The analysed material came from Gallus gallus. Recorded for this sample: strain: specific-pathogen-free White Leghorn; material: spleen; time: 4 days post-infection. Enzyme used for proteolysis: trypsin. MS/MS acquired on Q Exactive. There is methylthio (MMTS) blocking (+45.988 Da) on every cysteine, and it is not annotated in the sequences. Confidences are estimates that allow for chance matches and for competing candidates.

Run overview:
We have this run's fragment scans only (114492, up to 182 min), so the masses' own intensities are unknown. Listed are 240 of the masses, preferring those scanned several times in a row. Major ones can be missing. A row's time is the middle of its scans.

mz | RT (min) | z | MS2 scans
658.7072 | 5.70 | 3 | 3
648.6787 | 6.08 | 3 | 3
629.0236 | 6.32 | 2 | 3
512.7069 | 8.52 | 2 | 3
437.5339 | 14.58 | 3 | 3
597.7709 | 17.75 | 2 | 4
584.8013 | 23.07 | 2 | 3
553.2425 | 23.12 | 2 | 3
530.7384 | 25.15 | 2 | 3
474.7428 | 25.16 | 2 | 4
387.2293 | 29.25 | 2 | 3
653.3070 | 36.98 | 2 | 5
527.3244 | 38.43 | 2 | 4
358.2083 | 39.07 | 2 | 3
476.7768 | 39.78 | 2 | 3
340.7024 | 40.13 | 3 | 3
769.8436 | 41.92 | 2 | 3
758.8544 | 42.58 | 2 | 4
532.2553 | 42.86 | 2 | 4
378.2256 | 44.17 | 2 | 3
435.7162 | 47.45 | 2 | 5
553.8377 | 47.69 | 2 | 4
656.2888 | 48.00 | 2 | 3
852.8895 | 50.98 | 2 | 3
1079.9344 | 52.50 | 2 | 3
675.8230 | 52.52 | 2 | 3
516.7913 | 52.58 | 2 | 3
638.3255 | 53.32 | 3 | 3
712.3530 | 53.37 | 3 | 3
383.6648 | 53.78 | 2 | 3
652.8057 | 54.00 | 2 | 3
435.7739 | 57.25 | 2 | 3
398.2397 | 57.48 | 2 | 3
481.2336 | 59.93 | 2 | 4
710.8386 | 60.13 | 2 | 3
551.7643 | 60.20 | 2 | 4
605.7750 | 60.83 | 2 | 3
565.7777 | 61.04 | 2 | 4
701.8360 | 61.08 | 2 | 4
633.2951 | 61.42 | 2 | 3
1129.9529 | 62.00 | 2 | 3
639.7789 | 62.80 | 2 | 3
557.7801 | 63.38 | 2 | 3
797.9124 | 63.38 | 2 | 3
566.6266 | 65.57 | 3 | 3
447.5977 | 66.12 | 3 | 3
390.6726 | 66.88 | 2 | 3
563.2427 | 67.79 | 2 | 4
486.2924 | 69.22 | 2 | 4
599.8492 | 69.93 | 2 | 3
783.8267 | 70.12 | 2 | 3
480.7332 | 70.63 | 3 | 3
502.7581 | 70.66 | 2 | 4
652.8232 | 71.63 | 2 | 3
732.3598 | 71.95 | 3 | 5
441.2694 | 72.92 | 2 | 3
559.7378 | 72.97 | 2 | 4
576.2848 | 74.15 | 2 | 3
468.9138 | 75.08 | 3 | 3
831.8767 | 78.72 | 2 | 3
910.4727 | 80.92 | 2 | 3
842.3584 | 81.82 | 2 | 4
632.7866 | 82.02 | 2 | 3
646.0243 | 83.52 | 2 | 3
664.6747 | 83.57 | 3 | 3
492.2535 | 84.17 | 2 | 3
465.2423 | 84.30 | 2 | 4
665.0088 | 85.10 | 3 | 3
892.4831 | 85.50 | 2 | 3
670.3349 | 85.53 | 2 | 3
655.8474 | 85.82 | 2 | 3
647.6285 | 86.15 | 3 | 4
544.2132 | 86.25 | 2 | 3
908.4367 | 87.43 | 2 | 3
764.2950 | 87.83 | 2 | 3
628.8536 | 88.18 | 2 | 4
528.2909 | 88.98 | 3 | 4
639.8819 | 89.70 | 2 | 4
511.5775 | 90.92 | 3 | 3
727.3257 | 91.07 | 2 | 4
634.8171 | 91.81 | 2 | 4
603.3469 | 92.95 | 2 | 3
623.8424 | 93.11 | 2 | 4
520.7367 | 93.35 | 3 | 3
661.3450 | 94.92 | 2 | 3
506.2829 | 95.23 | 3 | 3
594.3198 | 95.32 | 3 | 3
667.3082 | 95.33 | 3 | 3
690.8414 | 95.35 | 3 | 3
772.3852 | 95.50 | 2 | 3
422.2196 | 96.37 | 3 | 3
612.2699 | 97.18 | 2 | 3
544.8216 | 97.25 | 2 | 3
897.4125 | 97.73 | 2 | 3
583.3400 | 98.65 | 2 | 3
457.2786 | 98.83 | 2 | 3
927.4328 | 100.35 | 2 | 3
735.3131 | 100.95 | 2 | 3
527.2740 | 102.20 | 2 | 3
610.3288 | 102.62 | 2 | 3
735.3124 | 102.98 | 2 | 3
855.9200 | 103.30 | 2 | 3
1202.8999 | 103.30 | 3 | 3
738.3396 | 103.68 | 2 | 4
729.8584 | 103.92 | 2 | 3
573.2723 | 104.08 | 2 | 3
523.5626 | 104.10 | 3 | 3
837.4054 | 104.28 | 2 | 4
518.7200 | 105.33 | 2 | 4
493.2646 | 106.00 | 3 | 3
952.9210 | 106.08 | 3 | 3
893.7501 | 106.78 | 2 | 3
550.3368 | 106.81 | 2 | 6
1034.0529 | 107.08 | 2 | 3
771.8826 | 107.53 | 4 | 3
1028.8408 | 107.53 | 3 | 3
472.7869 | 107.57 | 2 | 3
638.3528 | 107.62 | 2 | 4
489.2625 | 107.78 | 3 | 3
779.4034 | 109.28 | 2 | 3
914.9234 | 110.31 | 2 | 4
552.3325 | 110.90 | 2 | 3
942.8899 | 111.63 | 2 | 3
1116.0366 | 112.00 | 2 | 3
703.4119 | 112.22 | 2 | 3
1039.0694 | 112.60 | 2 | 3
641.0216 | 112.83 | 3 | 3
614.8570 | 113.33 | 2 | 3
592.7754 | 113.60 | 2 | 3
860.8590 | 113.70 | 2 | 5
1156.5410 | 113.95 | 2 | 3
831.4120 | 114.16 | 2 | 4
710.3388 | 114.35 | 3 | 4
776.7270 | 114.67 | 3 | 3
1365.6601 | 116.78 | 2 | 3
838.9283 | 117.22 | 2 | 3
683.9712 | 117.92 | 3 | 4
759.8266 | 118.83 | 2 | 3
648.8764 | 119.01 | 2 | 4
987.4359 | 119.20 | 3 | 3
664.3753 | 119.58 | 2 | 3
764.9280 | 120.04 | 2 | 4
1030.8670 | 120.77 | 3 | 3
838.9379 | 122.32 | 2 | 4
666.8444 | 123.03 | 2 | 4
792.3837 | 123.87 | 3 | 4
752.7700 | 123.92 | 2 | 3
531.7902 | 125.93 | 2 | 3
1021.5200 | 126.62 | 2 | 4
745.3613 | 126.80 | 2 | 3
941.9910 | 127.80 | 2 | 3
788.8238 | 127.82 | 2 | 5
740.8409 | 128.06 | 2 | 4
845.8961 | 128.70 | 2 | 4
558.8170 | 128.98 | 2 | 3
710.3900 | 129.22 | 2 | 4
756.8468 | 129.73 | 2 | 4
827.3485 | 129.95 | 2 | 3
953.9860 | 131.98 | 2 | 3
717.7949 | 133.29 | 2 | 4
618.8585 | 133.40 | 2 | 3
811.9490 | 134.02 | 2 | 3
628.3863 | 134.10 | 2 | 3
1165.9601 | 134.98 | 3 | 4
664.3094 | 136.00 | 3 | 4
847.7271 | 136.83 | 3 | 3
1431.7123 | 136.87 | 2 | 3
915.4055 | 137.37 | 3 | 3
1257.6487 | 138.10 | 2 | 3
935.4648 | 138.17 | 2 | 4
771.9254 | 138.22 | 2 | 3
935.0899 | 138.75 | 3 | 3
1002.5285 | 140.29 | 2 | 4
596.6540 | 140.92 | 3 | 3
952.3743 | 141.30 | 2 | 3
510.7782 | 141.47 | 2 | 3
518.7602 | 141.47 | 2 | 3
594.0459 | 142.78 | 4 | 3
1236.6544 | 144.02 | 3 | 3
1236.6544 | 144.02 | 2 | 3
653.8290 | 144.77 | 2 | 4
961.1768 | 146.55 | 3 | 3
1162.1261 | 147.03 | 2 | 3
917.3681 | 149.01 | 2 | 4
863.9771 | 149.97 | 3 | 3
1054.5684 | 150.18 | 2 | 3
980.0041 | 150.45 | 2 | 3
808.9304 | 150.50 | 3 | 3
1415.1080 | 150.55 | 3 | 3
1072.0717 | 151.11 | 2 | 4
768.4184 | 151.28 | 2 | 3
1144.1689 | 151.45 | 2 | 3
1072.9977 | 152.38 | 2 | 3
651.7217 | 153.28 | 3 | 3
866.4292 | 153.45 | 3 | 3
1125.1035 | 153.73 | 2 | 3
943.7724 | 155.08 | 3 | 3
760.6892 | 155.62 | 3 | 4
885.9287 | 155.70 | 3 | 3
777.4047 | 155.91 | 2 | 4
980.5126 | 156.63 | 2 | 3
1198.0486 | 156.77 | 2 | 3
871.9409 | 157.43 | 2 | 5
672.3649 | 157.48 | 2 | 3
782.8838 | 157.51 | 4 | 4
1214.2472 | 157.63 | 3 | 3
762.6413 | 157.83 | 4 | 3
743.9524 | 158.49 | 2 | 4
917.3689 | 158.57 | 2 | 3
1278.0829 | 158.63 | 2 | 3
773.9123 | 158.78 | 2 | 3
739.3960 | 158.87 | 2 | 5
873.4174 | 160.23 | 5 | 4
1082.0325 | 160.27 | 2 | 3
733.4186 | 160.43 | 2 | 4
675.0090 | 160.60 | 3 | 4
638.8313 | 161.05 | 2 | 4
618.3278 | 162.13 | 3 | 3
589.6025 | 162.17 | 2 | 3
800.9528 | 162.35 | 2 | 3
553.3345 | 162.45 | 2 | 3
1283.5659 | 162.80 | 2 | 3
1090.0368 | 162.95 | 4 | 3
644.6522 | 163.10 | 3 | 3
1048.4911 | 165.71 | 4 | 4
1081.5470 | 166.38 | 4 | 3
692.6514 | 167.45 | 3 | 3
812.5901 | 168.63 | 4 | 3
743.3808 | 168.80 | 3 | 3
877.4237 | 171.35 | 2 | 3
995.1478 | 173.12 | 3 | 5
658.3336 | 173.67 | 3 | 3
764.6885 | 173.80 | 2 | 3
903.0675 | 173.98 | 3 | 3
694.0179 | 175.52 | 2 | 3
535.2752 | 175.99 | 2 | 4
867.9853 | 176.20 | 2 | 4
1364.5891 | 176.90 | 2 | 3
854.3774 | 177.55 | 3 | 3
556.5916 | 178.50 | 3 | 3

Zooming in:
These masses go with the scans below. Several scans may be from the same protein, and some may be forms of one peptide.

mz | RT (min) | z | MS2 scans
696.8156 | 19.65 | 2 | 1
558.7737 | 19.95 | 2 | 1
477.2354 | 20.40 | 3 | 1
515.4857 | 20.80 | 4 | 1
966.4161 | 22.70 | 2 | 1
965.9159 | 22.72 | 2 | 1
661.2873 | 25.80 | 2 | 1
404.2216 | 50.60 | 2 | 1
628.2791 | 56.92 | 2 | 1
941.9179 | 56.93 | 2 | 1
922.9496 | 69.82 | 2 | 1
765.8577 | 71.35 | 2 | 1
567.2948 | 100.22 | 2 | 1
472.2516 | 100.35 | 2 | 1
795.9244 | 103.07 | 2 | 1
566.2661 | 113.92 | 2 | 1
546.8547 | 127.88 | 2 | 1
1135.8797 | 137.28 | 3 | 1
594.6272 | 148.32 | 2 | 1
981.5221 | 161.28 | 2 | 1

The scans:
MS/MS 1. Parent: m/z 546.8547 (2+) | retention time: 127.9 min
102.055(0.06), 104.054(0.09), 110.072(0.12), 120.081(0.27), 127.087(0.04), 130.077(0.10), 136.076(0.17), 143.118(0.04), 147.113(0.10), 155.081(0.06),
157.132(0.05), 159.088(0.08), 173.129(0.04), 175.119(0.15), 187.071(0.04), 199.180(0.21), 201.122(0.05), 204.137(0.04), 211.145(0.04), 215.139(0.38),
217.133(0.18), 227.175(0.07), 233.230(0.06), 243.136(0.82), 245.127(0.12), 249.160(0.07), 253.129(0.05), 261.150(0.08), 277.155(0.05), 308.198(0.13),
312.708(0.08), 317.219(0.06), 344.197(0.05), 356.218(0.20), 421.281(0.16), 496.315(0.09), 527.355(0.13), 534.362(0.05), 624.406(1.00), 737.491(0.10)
Peptide candidates: {"IELLPPLIGK": "99%"}
From: Leucine rich repeat containing 57 (LRRC57, A0A8V0ZA54)
Assigned peaks:
- 147.113: y1
- 204.137: y2
- 317.219: y3
- 527.355: y5
- 624.406: y6
- 312.708: y6^2
- 737.491: y7
- 243.136: b2
- 356.218: b3
- 215.139: a2
- 199.180: internal-LL-28
- 211.145: internal-LP
- 227.175: internal-LL
- 308.198: internal-LPP
- 421.281: internal-LLPP
- 102.055: imm(E)

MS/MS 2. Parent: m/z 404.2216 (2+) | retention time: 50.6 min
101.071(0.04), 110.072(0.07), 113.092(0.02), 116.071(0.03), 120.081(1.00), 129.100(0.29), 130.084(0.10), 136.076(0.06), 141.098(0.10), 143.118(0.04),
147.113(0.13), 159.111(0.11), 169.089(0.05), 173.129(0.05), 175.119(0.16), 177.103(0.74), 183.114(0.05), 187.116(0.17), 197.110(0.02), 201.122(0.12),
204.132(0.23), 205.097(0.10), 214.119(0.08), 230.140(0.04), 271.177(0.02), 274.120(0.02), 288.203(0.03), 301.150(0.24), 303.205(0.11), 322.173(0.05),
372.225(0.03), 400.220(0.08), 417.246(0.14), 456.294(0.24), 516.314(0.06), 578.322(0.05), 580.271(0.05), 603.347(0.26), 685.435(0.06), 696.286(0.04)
Peptide candidates: {"GFSVNVGK": "99%"}
From: 16 kDa beta-galactoside-binding lectin (P23668)
Assigned peaks:
- 147.113: y1
- 204.132: y2
- 303.205: y3
- 417.246: y4
- 516.314: y5
- 603.347: y6
- 205.097: b2
- 400.220: y4-17
- 274.120: b3-18
- 177.103: a2
- 214.119: internal-VN
- 301.150: internal-SVN
- 120.081: imm(F)

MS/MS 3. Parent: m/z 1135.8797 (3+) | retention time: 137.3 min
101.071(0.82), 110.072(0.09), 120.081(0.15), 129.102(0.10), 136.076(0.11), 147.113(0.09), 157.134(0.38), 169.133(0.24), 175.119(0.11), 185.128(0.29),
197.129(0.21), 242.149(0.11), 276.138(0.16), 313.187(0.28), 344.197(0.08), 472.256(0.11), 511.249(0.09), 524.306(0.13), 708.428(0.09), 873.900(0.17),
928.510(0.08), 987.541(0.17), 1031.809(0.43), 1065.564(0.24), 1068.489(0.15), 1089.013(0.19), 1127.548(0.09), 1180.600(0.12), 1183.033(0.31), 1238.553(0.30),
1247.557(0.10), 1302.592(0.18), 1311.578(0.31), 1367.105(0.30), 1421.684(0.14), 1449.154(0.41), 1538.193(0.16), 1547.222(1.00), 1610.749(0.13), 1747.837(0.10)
Peptide candidates: {"ALQPVFQEQGMTETVHNWEDHGYLATYIK": "90%"}
From: Spermine synthase (SMS, F1NBG8)
Assigned peaks:
- 147.113: y1
- 524.306: y4
- 708.428: y6
- 928.510: y8
- 1065.564: y9
- 1180.600: y10
- 873.900: y14^2
- 1089.013: y18^2
- 1183.033: y20^2
- 1311.578: y22^2
- 1449.154: y24^2
- 1547.222: y26^2
- 1031.809: y26^3
- 185.128: b2
- 313.187: b3
- 129.102: y1-18
- 1238.553: y21-17^2
- 1302.592: y22-18^2
- 1367.105: y23-17^2
- 1538.193: y26-18^2
- 157.134: a2
- 169.133: internal-PV-28
- 197.129: internal-PV
- 242.149: internal-LQ
- 344.197: internal-PVF
- 472.256: internal-QPVF
- 101.071: imm(Q)
- 110.072: imm(H)
- 120.081: imm(F)
- 136.076: imm(Y)

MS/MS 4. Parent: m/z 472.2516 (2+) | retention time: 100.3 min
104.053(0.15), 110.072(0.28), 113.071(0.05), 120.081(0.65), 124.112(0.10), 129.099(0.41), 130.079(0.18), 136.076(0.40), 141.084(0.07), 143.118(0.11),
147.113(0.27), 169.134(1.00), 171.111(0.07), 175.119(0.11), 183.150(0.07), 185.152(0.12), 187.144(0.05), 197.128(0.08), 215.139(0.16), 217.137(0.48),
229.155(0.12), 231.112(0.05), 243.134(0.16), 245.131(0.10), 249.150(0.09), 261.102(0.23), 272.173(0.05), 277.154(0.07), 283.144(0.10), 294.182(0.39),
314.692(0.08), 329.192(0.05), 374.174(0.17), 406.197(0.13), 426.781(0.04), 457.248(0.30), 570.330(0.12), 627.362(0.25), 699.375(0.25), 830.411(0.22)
Peptide candidates: {"LMELYFK": "99%"}
From: Catenin beta like 1 (CTNNBL1, A0A8V0YTB7)
Assigned peaks:
- 147.113: y1
- 294.182: y2
- 457.248: y3
- 570.330: y4
- 699.375: y5
- 830.411: y6
- 245.131: b2
- 374.174: b3
- 277.154: y2-17
- 217.137: a2
- 215.139: internal-EL-28
- 243.134: internal-EL
- 406.197: internal-ELY
- 104.053: imm(M)
- 120.081: imm(F)
- 136.076: imm(Y)

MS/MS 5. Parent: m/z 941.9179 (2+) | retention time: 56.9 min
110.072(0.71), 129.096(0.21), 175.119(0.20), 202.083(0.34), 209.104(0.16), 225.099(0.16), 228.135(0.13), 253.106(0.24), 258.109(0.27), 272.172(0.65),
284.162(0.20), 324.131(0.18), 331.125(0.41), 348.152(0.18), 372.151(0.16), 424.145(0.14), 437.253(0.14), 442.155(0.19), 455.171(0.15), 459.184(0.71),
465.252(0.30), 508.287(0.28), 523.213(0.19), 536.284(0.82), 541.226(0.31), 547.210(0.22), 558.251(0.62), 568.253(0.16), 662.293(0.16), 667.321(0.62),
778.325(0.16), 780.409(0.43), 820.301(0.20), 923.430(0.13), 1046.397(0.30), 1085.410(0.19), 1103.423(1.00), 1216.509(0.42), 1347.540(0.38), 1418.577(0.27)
Peptide candidates: {"VLDHAMIGPEGTDNCHK": "99%"}
From: Catenin beta like 1 (CTNNBL1, A0A8V0YTB7)
Assigned peaks:
- 547.210: y4
- 820.301: y7
- 1046.397: y9
- 1103.423: y10
- 1216.509: y11
- 1347.540: y12
- 1418.577: y13
- 778.325: y14^2
- 465.252: b4
- 536.284: b5
- 667.321: b6
- 780.409: b7
- 1085.410: y10-18
- 437.253: a4
- 508.287: a5
- 209.104: internal-HA
- 324.131: internal-DHA
- 331.125: internal-TDN
- 455.171: internal-DHAM
- 110.072: imm(H)

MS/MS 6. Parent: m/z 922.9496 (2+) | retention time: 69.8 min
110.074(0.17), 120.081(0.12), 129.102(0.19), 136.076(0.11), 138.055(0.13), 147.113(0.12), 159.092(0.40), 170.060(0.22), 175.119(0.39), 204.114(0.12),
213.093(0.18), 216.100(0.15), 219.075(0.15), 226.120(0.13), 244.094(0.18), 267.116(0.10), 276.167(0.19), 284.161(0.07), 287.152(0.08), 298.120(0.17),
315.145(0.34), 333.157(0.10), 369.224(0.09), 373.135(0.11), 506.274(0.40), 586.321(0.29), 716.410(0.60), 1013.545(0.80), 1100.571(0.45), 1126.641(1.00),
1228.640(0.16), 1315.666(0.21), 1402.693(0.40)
Peptide candidates: {"WQQSSQSPAEPLPAYR": "99%"}
From: Activating signal cointegrator 1 (TRIP4, A0A8V0ZUQ7)
Assigned peaks:
- 175.119: y1
- 506.274: y4
- 716.410: y6
- 1013.545: y9
- 1100.571: y10
- 1228.640: y11
- 1315.666: y12
- 1402.693: y13
- 315.145: b2
- 298.120: b2-17
- 287.152: a2
- 216.100: internal-QS
- 136.076: imm(Y)
- 159.092: imm(W)

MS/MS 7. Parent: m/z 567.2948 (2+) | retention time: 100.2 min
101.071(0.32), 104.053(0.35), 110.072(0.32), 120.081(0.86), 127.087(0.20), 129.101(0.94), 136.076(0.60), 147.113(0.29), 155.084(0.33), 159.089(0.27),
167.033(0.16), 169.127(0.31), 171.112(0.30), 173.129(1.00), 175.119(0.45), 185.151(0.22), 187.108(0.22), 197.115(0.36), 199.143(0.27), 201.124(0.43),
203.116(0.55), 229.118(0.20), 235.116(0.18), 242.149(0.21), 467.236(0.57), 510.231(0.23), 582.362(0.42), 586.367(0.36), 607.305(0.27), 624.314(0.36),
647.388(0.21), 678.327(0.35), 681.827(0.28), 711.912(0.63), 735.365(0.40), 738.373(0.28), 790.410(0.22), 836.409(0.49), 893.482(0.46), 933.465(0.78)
Peptide candidates: {"TVPTQLCGLR": "99%"}
From: Leucine rich repeat containing 57 (LRRC57, A0A8V0ZA54)
Assigned peaks:
- 175.119: y1
- 607.305: y5
- 735.365: y6
- 836.409: y7
- 933.465: y8
- 467.236: y8^2
- 201.124: b2
- 173.129: a2
- 101.071: imm(Q)

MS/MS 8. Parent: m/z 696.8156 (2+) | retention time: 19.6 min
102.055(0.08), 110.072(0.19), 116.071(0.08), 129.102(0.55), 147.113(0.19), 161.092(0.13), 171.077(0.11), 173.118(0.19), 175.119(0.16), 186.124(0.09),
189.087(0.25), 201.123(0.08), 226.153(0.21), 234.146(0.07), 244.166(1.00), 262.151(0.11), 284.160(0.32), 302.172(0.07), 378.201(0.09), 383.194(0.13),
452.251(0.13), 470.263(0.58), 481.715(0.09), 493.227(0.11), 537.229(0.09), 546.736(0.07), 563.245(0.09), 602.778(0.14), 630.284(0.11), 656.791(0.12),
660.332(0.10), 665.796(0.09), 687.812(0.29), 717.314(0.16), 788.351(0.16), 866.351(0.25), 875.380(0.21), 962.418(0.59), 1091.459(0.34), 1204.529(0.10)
Peptide candidates: {"TSLESSASHDGSSK": "99%"}
From: DENN domain containing 4A (DENND4A, A0A8V0Z3U9)
Assigned peaks:
- 147.113: y1
- 234.146: y2
- 378.201: y4
- 493.227: y5
- 630.284: y6
- 717.314: y7
- 788.351: y8
- 875.380: y9
- 962.418: y10
- 481.715: y10^2
- 1091.459: y11
- 1204.529: y12
- 602.778: y12^2
- 189.087: b2
- 302.172: b3
- 129.102: y1-18
- 537.229: y11-18^2
- 171.077: b2-18
- 284.160: b3-18
- 161.092: a2
- 687.812: precursor-18^2
- 201.123: internal-SL
- 102.055: imm(E)
- 110.072: imm(H)

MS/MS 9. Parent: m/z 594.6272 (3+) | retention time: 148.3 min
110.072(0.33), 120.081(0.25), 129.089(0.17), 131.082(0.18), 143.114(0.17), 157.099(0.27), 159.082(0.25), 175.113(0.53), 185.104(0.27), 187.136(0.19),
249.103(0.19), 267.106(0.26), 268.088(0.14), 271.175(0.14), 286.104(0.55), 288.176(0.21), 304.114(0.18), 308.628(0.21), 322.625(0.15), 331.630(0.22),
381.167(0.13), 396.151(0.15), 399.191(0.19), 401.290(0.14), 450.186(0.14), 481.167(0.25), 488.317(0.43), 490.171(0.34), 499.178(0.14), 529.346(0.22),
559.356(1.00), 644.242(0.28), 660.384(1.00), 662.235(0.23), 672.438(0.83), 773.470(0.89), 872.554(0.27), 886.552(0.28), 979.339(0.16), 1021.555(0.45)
Peptide candidates: {"EHEEHVCSILASLLR": "99%"}
From: Catenin beta like 1 (CTNNBL1, A0A8V0YTB7)
Assigned peaks:
- 401.290: y3
- 488.317: y4
- 559.356: y5
- 672.438: y6
- 872.554: y8
- 1021.555: y9
- 267.106: b2
- 396.151: b3
- 331.630: b5^2
- 381.167: b6^2
- 499.178: b8^2
- 271.175: y2-17
- 644.242: b5-18
- 322.625: b5-18^2
- 979.339: b8-18
- 490.171: b8-18^2
- 110.072: imm(H)

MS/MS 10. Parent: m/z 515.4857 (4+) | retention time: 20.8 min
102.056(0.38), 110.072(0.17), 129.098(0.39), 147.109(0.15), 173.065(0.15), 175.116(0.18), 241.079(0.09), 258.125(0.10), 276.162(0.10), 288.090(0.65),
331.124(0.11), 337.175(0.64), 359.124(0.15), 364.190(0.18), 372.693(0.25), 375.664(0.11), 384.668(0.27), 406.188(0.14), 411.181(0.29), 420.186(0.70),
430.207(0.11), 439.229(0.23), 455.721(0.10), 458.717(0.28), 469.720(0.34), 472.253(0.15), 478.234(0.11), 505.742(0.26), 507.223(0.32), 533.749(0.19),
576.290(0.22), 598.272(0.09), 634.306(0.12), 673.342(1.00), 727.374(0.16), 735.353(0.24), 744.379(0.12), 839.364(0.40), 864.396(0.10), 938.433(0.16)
Peptide candidates: {"HREEESAVQEETDDEKK": "90%"}
From: Catenin beta like 1 (CTNNBL1, A0A8V0YTB7)
Assigned peaks:
- 634.306: y5
- 735.353: y6
- 864.396: y7
- 384.668: b6^2
- 839.364: b7
- 420.186: b7^2
- 938.433: b8
- 469.720: b8^2
- 533.749: b9^2
- 598.272: b10^2
- 406.188: b3-17
- 375.664: b6-18^2
- 411.181: b7-18^2
- 102.056: imm(E)
- 110.072: imm(H)

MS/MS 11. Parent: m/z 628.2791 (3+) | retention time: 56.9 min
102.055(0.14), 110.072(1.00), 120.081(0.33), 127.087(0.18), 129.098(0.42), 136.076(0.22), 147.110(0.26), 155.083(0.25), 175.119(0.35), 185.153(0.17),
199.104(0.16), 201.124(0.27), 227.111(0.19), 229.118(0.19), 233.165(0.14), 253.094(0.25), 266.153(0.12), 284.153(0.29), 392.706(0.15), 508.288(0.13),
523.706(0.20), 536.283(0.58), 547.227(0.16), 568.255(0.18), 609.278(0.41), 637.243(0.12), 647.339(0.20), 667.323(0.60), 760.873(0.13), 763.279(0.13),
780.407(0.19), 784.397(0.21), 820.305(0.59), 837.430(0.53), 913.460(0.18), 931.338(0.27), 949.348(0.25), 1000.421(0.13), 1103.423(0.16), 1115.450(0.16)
Same neutral mass as scan 5, in a different charge state and at about the same time. Recurring here: scan 5's b5, b6, b7, y7 and y10.
Peptide candidates: {"VLDHAMIGPEGTDNCHK": "90%"}
From: Catenin beta like 1 (CTNNBL1, A0A8V0YTB7)
Assigned peaks:
- 763.279: y6
- 820.305: y7
- 949.348: y8
- 523.706: y9^2
- 1103.423: y10
- 536.283: b5
- 667.323: b6
- 780.407: b7
- 837.430: b8
- 931.338: y8-18
- 508.288: a5
- 127.087: internal-GP-28
- 155.083: internal-GP
- 201.124: internal-LD-28
- 229.118: internal-LD
- 253.094: internal-DH
- 102.055: imm(E)
- 110.072: imm(H)

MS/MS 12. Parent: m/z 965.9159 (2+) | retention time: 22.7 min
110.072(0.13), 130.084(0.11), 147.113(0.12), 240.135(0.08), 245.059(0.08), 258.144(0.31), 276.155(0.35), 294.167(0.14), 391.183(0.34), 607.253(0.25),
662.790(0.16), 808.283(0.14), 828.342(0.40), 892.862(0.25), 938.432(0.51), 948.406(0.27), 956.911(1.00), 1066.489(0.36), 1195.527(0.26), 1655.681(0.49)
Peptide candidates: {"HREEESAVQEETDDEK": "99%"}
From: Catenin beta like 1 (CTNNBL1, A0A8V0YTB7)
Assigned peaks:
- 147.113: y1
- 276.155: y2
- 391.183: y3
- 607.253: y5
- 294.167: b2
- 938.432: b8
- 1066.489: b9
- 1195.527: b10
- 662.790: b11^2
- 1655.681: b14
- 828.342: b14^2
- 892.862: b15^2
- 130.084: y1-17
- 258.144: y2-18
- 956.911: precursor-18^2
- 110.072: imm(H)

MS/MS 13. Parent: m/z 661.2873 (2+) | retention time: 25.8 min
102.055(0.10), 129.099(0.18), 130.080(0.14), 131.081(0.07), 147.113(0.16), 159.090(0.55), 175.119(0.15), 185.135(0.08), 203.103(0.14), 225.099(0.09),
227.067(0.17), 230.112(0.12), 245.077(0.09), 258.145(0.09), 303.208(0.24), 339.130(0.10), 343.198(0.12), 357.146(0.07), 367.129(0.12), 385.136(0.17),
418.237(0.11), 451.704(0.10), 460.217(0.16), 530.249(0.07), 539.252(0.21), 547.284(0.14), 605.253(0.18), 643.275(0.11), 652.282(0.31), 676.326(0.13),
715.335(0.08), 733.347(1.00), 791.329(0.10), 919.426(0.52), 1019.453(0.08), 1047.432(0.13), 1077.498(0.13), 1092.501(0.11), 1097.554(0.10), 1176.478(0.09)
Peptide candidates: {"EDGTWGEEDRK": "99%"}
From: 16 kDa beta-galactoside-binding lectin (P23668)
Assigned peaks:
- 147.113: y1
- 418.237: y3
- 547.284: y4
- 676.326: y5
- 733.347: y6
- 919.426: y7
- 460.217: y7^2
- 1077.498: y9
- 539.252: y9^2
- 245.077: b2
- 715.335: y6-18
- 451.704: y7-17^2
- 227.067: b2-18
- 385.136: b4-18
- 102.055: a1
- 652.282: precursor-18^2
- 159.090: imm(W)

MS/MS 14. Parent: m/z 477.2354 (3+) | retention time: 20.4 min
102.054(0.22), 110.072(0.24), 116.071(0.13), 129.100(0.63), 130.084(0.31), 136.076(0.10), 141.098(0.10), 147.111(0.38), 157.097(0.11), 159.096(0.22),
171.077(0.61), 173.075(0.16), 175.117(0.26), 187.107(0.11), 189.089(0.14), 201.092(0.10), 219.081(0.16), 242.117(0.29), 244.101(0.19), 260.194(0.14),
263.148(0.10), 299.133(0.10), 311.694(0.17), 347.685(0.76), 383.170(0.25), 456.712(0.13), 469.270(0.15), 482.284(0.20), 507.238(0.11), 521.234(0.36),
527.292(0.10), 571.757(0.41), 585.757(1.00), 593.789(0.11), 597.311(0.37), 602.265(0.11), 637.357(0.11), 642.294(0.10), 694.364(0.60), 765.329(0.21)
Peptide candidates: {"RPRDEEEEEIK": "90%"}
From: Catenin beta like 1 (CTNNBL1, A0A8V0YTB7)
Assigned peaks:
- 147.111: y1
- 260.194: y2
- 263.148: b4^2
- 456.712: b7^2
- 521.234: b8^2
- 585.757: b9^2
- 642.294: b10^2
- 130.084: y1-17
- 102.054: imm(E)

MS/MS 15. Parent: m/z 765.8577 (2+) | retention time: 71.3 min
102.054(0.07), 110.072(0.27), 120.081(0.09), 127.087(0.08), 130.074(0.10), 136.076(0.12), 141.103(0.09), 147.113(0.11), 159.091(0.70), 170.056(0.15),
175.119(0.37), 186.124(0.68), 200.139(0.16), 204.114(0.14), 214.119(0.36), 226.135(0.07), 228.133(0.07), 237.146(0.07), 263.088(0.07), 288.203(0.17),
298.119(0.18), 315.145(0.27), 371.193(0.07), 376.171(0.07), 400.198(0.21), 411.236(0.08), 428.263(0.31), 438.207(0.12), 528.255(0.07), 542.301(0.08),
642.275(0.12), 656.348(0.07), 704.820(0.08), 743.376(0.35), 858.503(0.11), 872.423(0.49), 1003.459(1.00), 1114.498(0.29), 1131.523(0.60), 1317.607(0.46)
Peptide candidates: {"NVWQMESNNPGVR": "99%"}
From: Sphingomyelin phosphodiesterase acid like 3A (SMPDL3A, A0A8V0YFT3)
Assigned peaks:
- 175.119: y1
- 428.263: y4
- 542.301: y5
- 656.348: y6
- 743.376: y7
- 872.423: y8
- 1003.459: y9
- 1131.523: y10
- 1317.607: y11
- 214.119: b2
- 400.198: b3
- 528.255: b4
- 411.236: y4-17
- 1114.498: y10-17
- 642.275: b5-17
- 186.124: a2
- 315.145: internal-WQ
- 102.054: imm(E)
- 159.091: imm(W)

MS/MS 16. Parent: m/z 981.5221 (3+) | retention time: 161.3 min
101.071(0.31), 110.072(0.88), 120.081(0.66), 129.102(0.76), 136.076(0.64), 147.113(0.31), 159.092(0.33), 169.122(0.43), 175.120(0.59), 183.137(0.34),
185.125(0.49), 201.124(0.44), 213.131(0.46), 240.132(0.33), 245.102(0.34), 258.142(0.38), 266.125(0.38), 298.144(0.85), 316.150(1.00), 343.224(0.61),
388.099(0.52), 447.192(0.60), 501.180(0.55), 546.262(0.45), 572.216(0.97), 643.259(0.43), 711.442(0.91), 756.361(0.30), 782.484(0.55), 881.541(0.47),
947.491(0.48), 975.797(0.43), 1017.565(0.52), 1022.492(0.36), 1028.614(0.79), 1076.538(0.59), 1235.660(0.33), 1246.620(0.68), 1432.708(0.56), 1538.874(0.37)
Peptide candidates: {"DSIMVLLDEEEKPVN(deam)SLFVAPAVTPVK selected as M+1": "70%", "DSIMVLLDEEEKPVNSLFVAPAVTPVK selected as M+2": "20%"}
From: Sphingomyelin phosphodiesterase acid like 3A (SMPDL3A, A0A8V0YFT3)
Assigned peaks for the leading candidate:
- 147.113: y1
- 711.442: y7
- 782.484: y8
- 881.541: y9
- 1028.614: y10
- 316.150: b3
- 447.192: b4
- 546.262: b5
- 129.102: y1-18
- 298.144: b3-18
- 1022.492: b18-17^2
- 120.081: imm(F)

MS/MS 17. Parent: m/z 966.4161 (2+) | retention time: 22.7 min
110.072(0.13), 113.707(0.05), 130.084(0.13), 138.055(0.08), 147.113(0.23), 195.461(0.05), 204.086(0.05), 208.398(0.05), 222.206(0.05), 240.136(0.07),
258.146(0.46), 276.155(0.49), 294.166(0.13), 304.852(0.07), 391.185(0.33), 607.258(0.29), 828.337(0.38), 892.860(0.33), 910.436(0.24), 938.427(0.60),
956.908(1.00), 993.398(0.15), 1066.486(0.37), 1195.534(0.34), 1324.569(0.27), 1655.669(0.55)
Peptide candidates: {"HREEESAVQEETDDEK selected as M+1": "99%"}
From: Catenin beta like 1 (CTNNBL1, A0A8V0YTB7)
Assigned peaks:
- 147.113: y1
- 276.155: y2
- 391.185: y3
- 607.258: y5
- 993.398: y8
- 294.166: b2
- 938.427: b8
- 1066.486: b9
- 1195.534: b10
- 1324.569: b11
- 1655.669: b14
- 828.337: b14^2
- 892.860: b15^2
- 130.084: y1-17
- 258.146: y2-18
- 910.436: a8
- 956.908: precursor-18^2
- 110.072: imm(H)

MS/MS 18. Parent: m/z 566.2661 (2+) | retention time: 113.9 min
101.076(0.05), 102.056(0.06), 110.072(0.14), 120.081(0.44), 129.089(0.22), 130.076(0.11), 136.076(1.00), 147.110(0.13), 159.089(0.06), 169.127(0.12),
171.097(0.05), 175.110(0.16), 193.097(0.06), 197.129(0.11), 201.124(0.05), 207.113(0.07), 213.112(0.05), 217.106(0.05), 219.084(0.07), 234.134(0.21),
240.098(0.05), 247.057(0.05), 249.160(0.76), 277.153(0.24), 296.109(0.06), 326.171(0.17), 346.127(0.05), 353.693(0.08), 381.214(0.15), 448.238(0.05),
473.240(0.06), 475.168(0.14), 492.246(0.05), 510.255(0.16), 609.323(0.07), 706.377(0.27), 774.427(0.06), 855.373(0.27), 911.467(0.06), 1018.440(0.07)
Peptide candidates: {"LYCPVEFSK": "99%"}
From: Spermine synthase (SMS, F1NBG8)
Assigned peaks:
- 381.214: y3
- 510.255: y4
- 609.323: y5
- 706.377: y6
- 353.693: y6^2
- 855.373: y7
- 1018.440: y8
- 277.153: b2
- 492.246: y4-18
- 249.160: a2
- 197.129: internal-PV
- 247.057: internal-CP
- 326.171: internal-PVE
- 346.127: internal-CPV
- 473.240: internal-PVEF
- 475.168: internal-CPVE
- 102.056: imm(E)
- 120.081: imm(F)
- 136.076: imm(Y)

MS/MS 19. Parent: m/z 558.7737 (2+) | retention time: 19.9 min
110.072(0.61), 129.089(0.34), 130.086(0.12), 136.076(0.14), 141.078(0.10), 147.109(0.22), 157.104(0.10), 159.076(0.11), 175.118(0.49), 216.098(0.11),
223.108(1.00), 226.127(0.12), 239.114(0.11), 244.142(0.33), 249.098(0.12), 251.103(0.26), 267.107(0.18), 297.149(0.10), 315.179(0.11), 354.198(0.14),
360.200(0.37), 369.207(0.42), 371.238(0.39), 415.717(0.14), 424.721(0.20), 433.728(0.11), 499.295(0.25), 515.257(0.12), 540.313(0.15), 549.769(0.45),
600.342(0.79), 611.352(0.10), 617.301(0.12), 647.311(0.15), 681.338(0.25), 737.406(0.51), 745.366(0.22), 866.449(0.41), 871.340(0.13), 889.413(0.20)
Peptide candidates: {"GAVGNAAQASDR": "90%"}
From: Breast cancer anti-estrogen resistance protein 1 (BCAR1, A0A8V0ZT35)
Assigned peaks:
- 175.118: y1
- 647.311: y6
- 889.413: y9
- 549.769: precursor-18^2

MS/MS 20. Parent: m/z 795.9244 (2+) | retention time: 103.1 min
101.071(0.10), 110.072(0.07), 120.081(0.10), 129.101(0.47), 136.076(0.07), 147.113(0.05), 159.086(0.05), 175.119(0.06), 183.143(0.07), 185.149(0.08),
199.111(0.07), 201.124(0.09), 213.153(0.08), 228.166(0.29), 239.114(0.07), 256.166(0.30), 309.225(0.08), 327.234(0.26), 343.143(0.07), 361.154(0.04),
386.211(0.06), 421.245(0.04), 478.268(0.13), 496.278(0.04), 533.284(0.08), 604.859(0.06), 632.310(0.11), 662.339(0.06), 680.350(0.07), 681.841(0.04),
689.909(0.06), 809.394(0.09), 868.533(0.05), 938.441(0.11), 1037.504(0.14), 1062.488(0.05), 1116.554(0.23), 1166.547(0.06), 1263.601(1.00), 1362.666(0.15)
Peptide candidates: {"VKVPEVEFEFPNR selected as M+1": "99%"}
From: 16 kDa beta-galactoside-binding lectin (P23668)
Assigned peaks:
- 175.119: y1
- 386.211: y3
- 533.284: y4
- 662.339: y5
- 809.394: y6
- 938.441: y7
- 1037.504: y8
- 1166.547: y9
- 1263.601: y10
- 632.310: y10^2
- 1362.666: y11
- 681.841: y11^2
- 228.166: b2
- 327.234: b3
- 309.225: b3-18
- 120.081: imm(F)

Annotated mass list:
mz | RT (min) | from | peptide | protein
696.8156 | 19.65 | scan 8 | TSLESSASHDGSSK | DENND4A
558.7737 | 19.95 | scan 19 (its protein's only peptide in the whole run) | GAVGNAAQASDR | BCAR1 (rests on one peptide)
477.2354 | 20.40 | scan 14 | RPRDEEEEEIK | CTNNBL1
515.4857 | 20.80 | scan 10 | HREEESAVQEETDDEKK | CTNNBL1
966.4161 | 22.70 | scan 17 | HREEESAVQEETDDEK selected as M+1 | CTNNBL1
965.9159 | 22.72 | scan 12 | HREEESAVQEETDDEK | CTNNBL1
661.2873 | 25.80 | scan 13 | EDGTWGEEDRK | 16 kDa beta-galactoside-binding lectin (P23668)
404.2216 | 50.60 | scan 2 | GFSVNVGK | 16 kDa beta-galactoside-binding lectin (P23668)
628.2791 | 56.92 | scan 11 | VLDHAMIGPEGTDNCHK | CTNNBL1
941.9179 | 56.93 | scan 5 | VLDHAMIGPEGTDNCHK | CTNNBL1
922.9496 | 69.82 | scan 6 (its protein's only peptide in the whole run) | WQQSSQSPAEPLPAYR | TRIP4 (rests on one peptide)
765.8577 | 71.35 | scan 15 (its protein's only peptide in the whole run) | NVWQMESNNPGVR | SMPDL3A (rests on one peptide)
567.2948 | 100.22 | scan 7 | TVPTQLCGLR | LRRC57
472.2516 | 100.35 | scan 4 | LMELYFK | CTNNBL1
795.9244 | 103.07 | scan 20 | VKVPEVEFEFPNR selected as M+1 | 16 kDa beta-galactoside-binding lectin (P23668)
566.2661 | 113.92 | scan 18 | LYCPVEFSK | SMS
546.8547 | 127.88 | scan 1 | IELLPPLIGK | LRRC57
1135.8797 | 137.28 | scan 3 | ALQPVFQEQGMTETVHNWEDHGYLATYIK | SMS
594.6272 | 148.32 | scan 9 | EHEEHVCSILASLLR | CTNNBL1
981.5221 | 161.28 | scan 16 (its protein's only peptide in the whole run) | DSIMVLLDEEEKPVN(deam)SLFVAPAVTPVK selected as M+1 (uncertain) | SMPDL3A (rests on one peptide)

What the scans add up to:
- Scans 1 and 7: 2 peptides of Leucine rich repeat containing 57 (LRRC57, A0A8V0ZA54). These scans cover residues 87-96 and 158-167 of its 275 residues.
- Scans 2, 13 and 20: 3 peptides of 16 kDa beta-galactoside-binding lectin (P23668). These scans cover residues 30-37, 65-75 and 99-111 of its 134 residues.
- Scans 3 and 18: 2 peptides of Spermine synthase (SMS, F1NBG8). These scans cover residues 25-53 and 335-343 of its 367 residues.
- Scans 4, 5, 9, 10, 11, 12, 14 and 17: 6 peptides of Catenin beta like 1 (CTNNBL1, A0A8V0YTB7). These scans cover residues 17-27, 41-57, 362-378, 408-422 and 447-453 of its 569 residues.
- Scans 15 and 16: 2 peptides of Sphingomyelin phosphodiesterase acid like 3A (SMPDL3A, A0A8V0YFT3). These scans cover residues 372-411 of its 544 residues.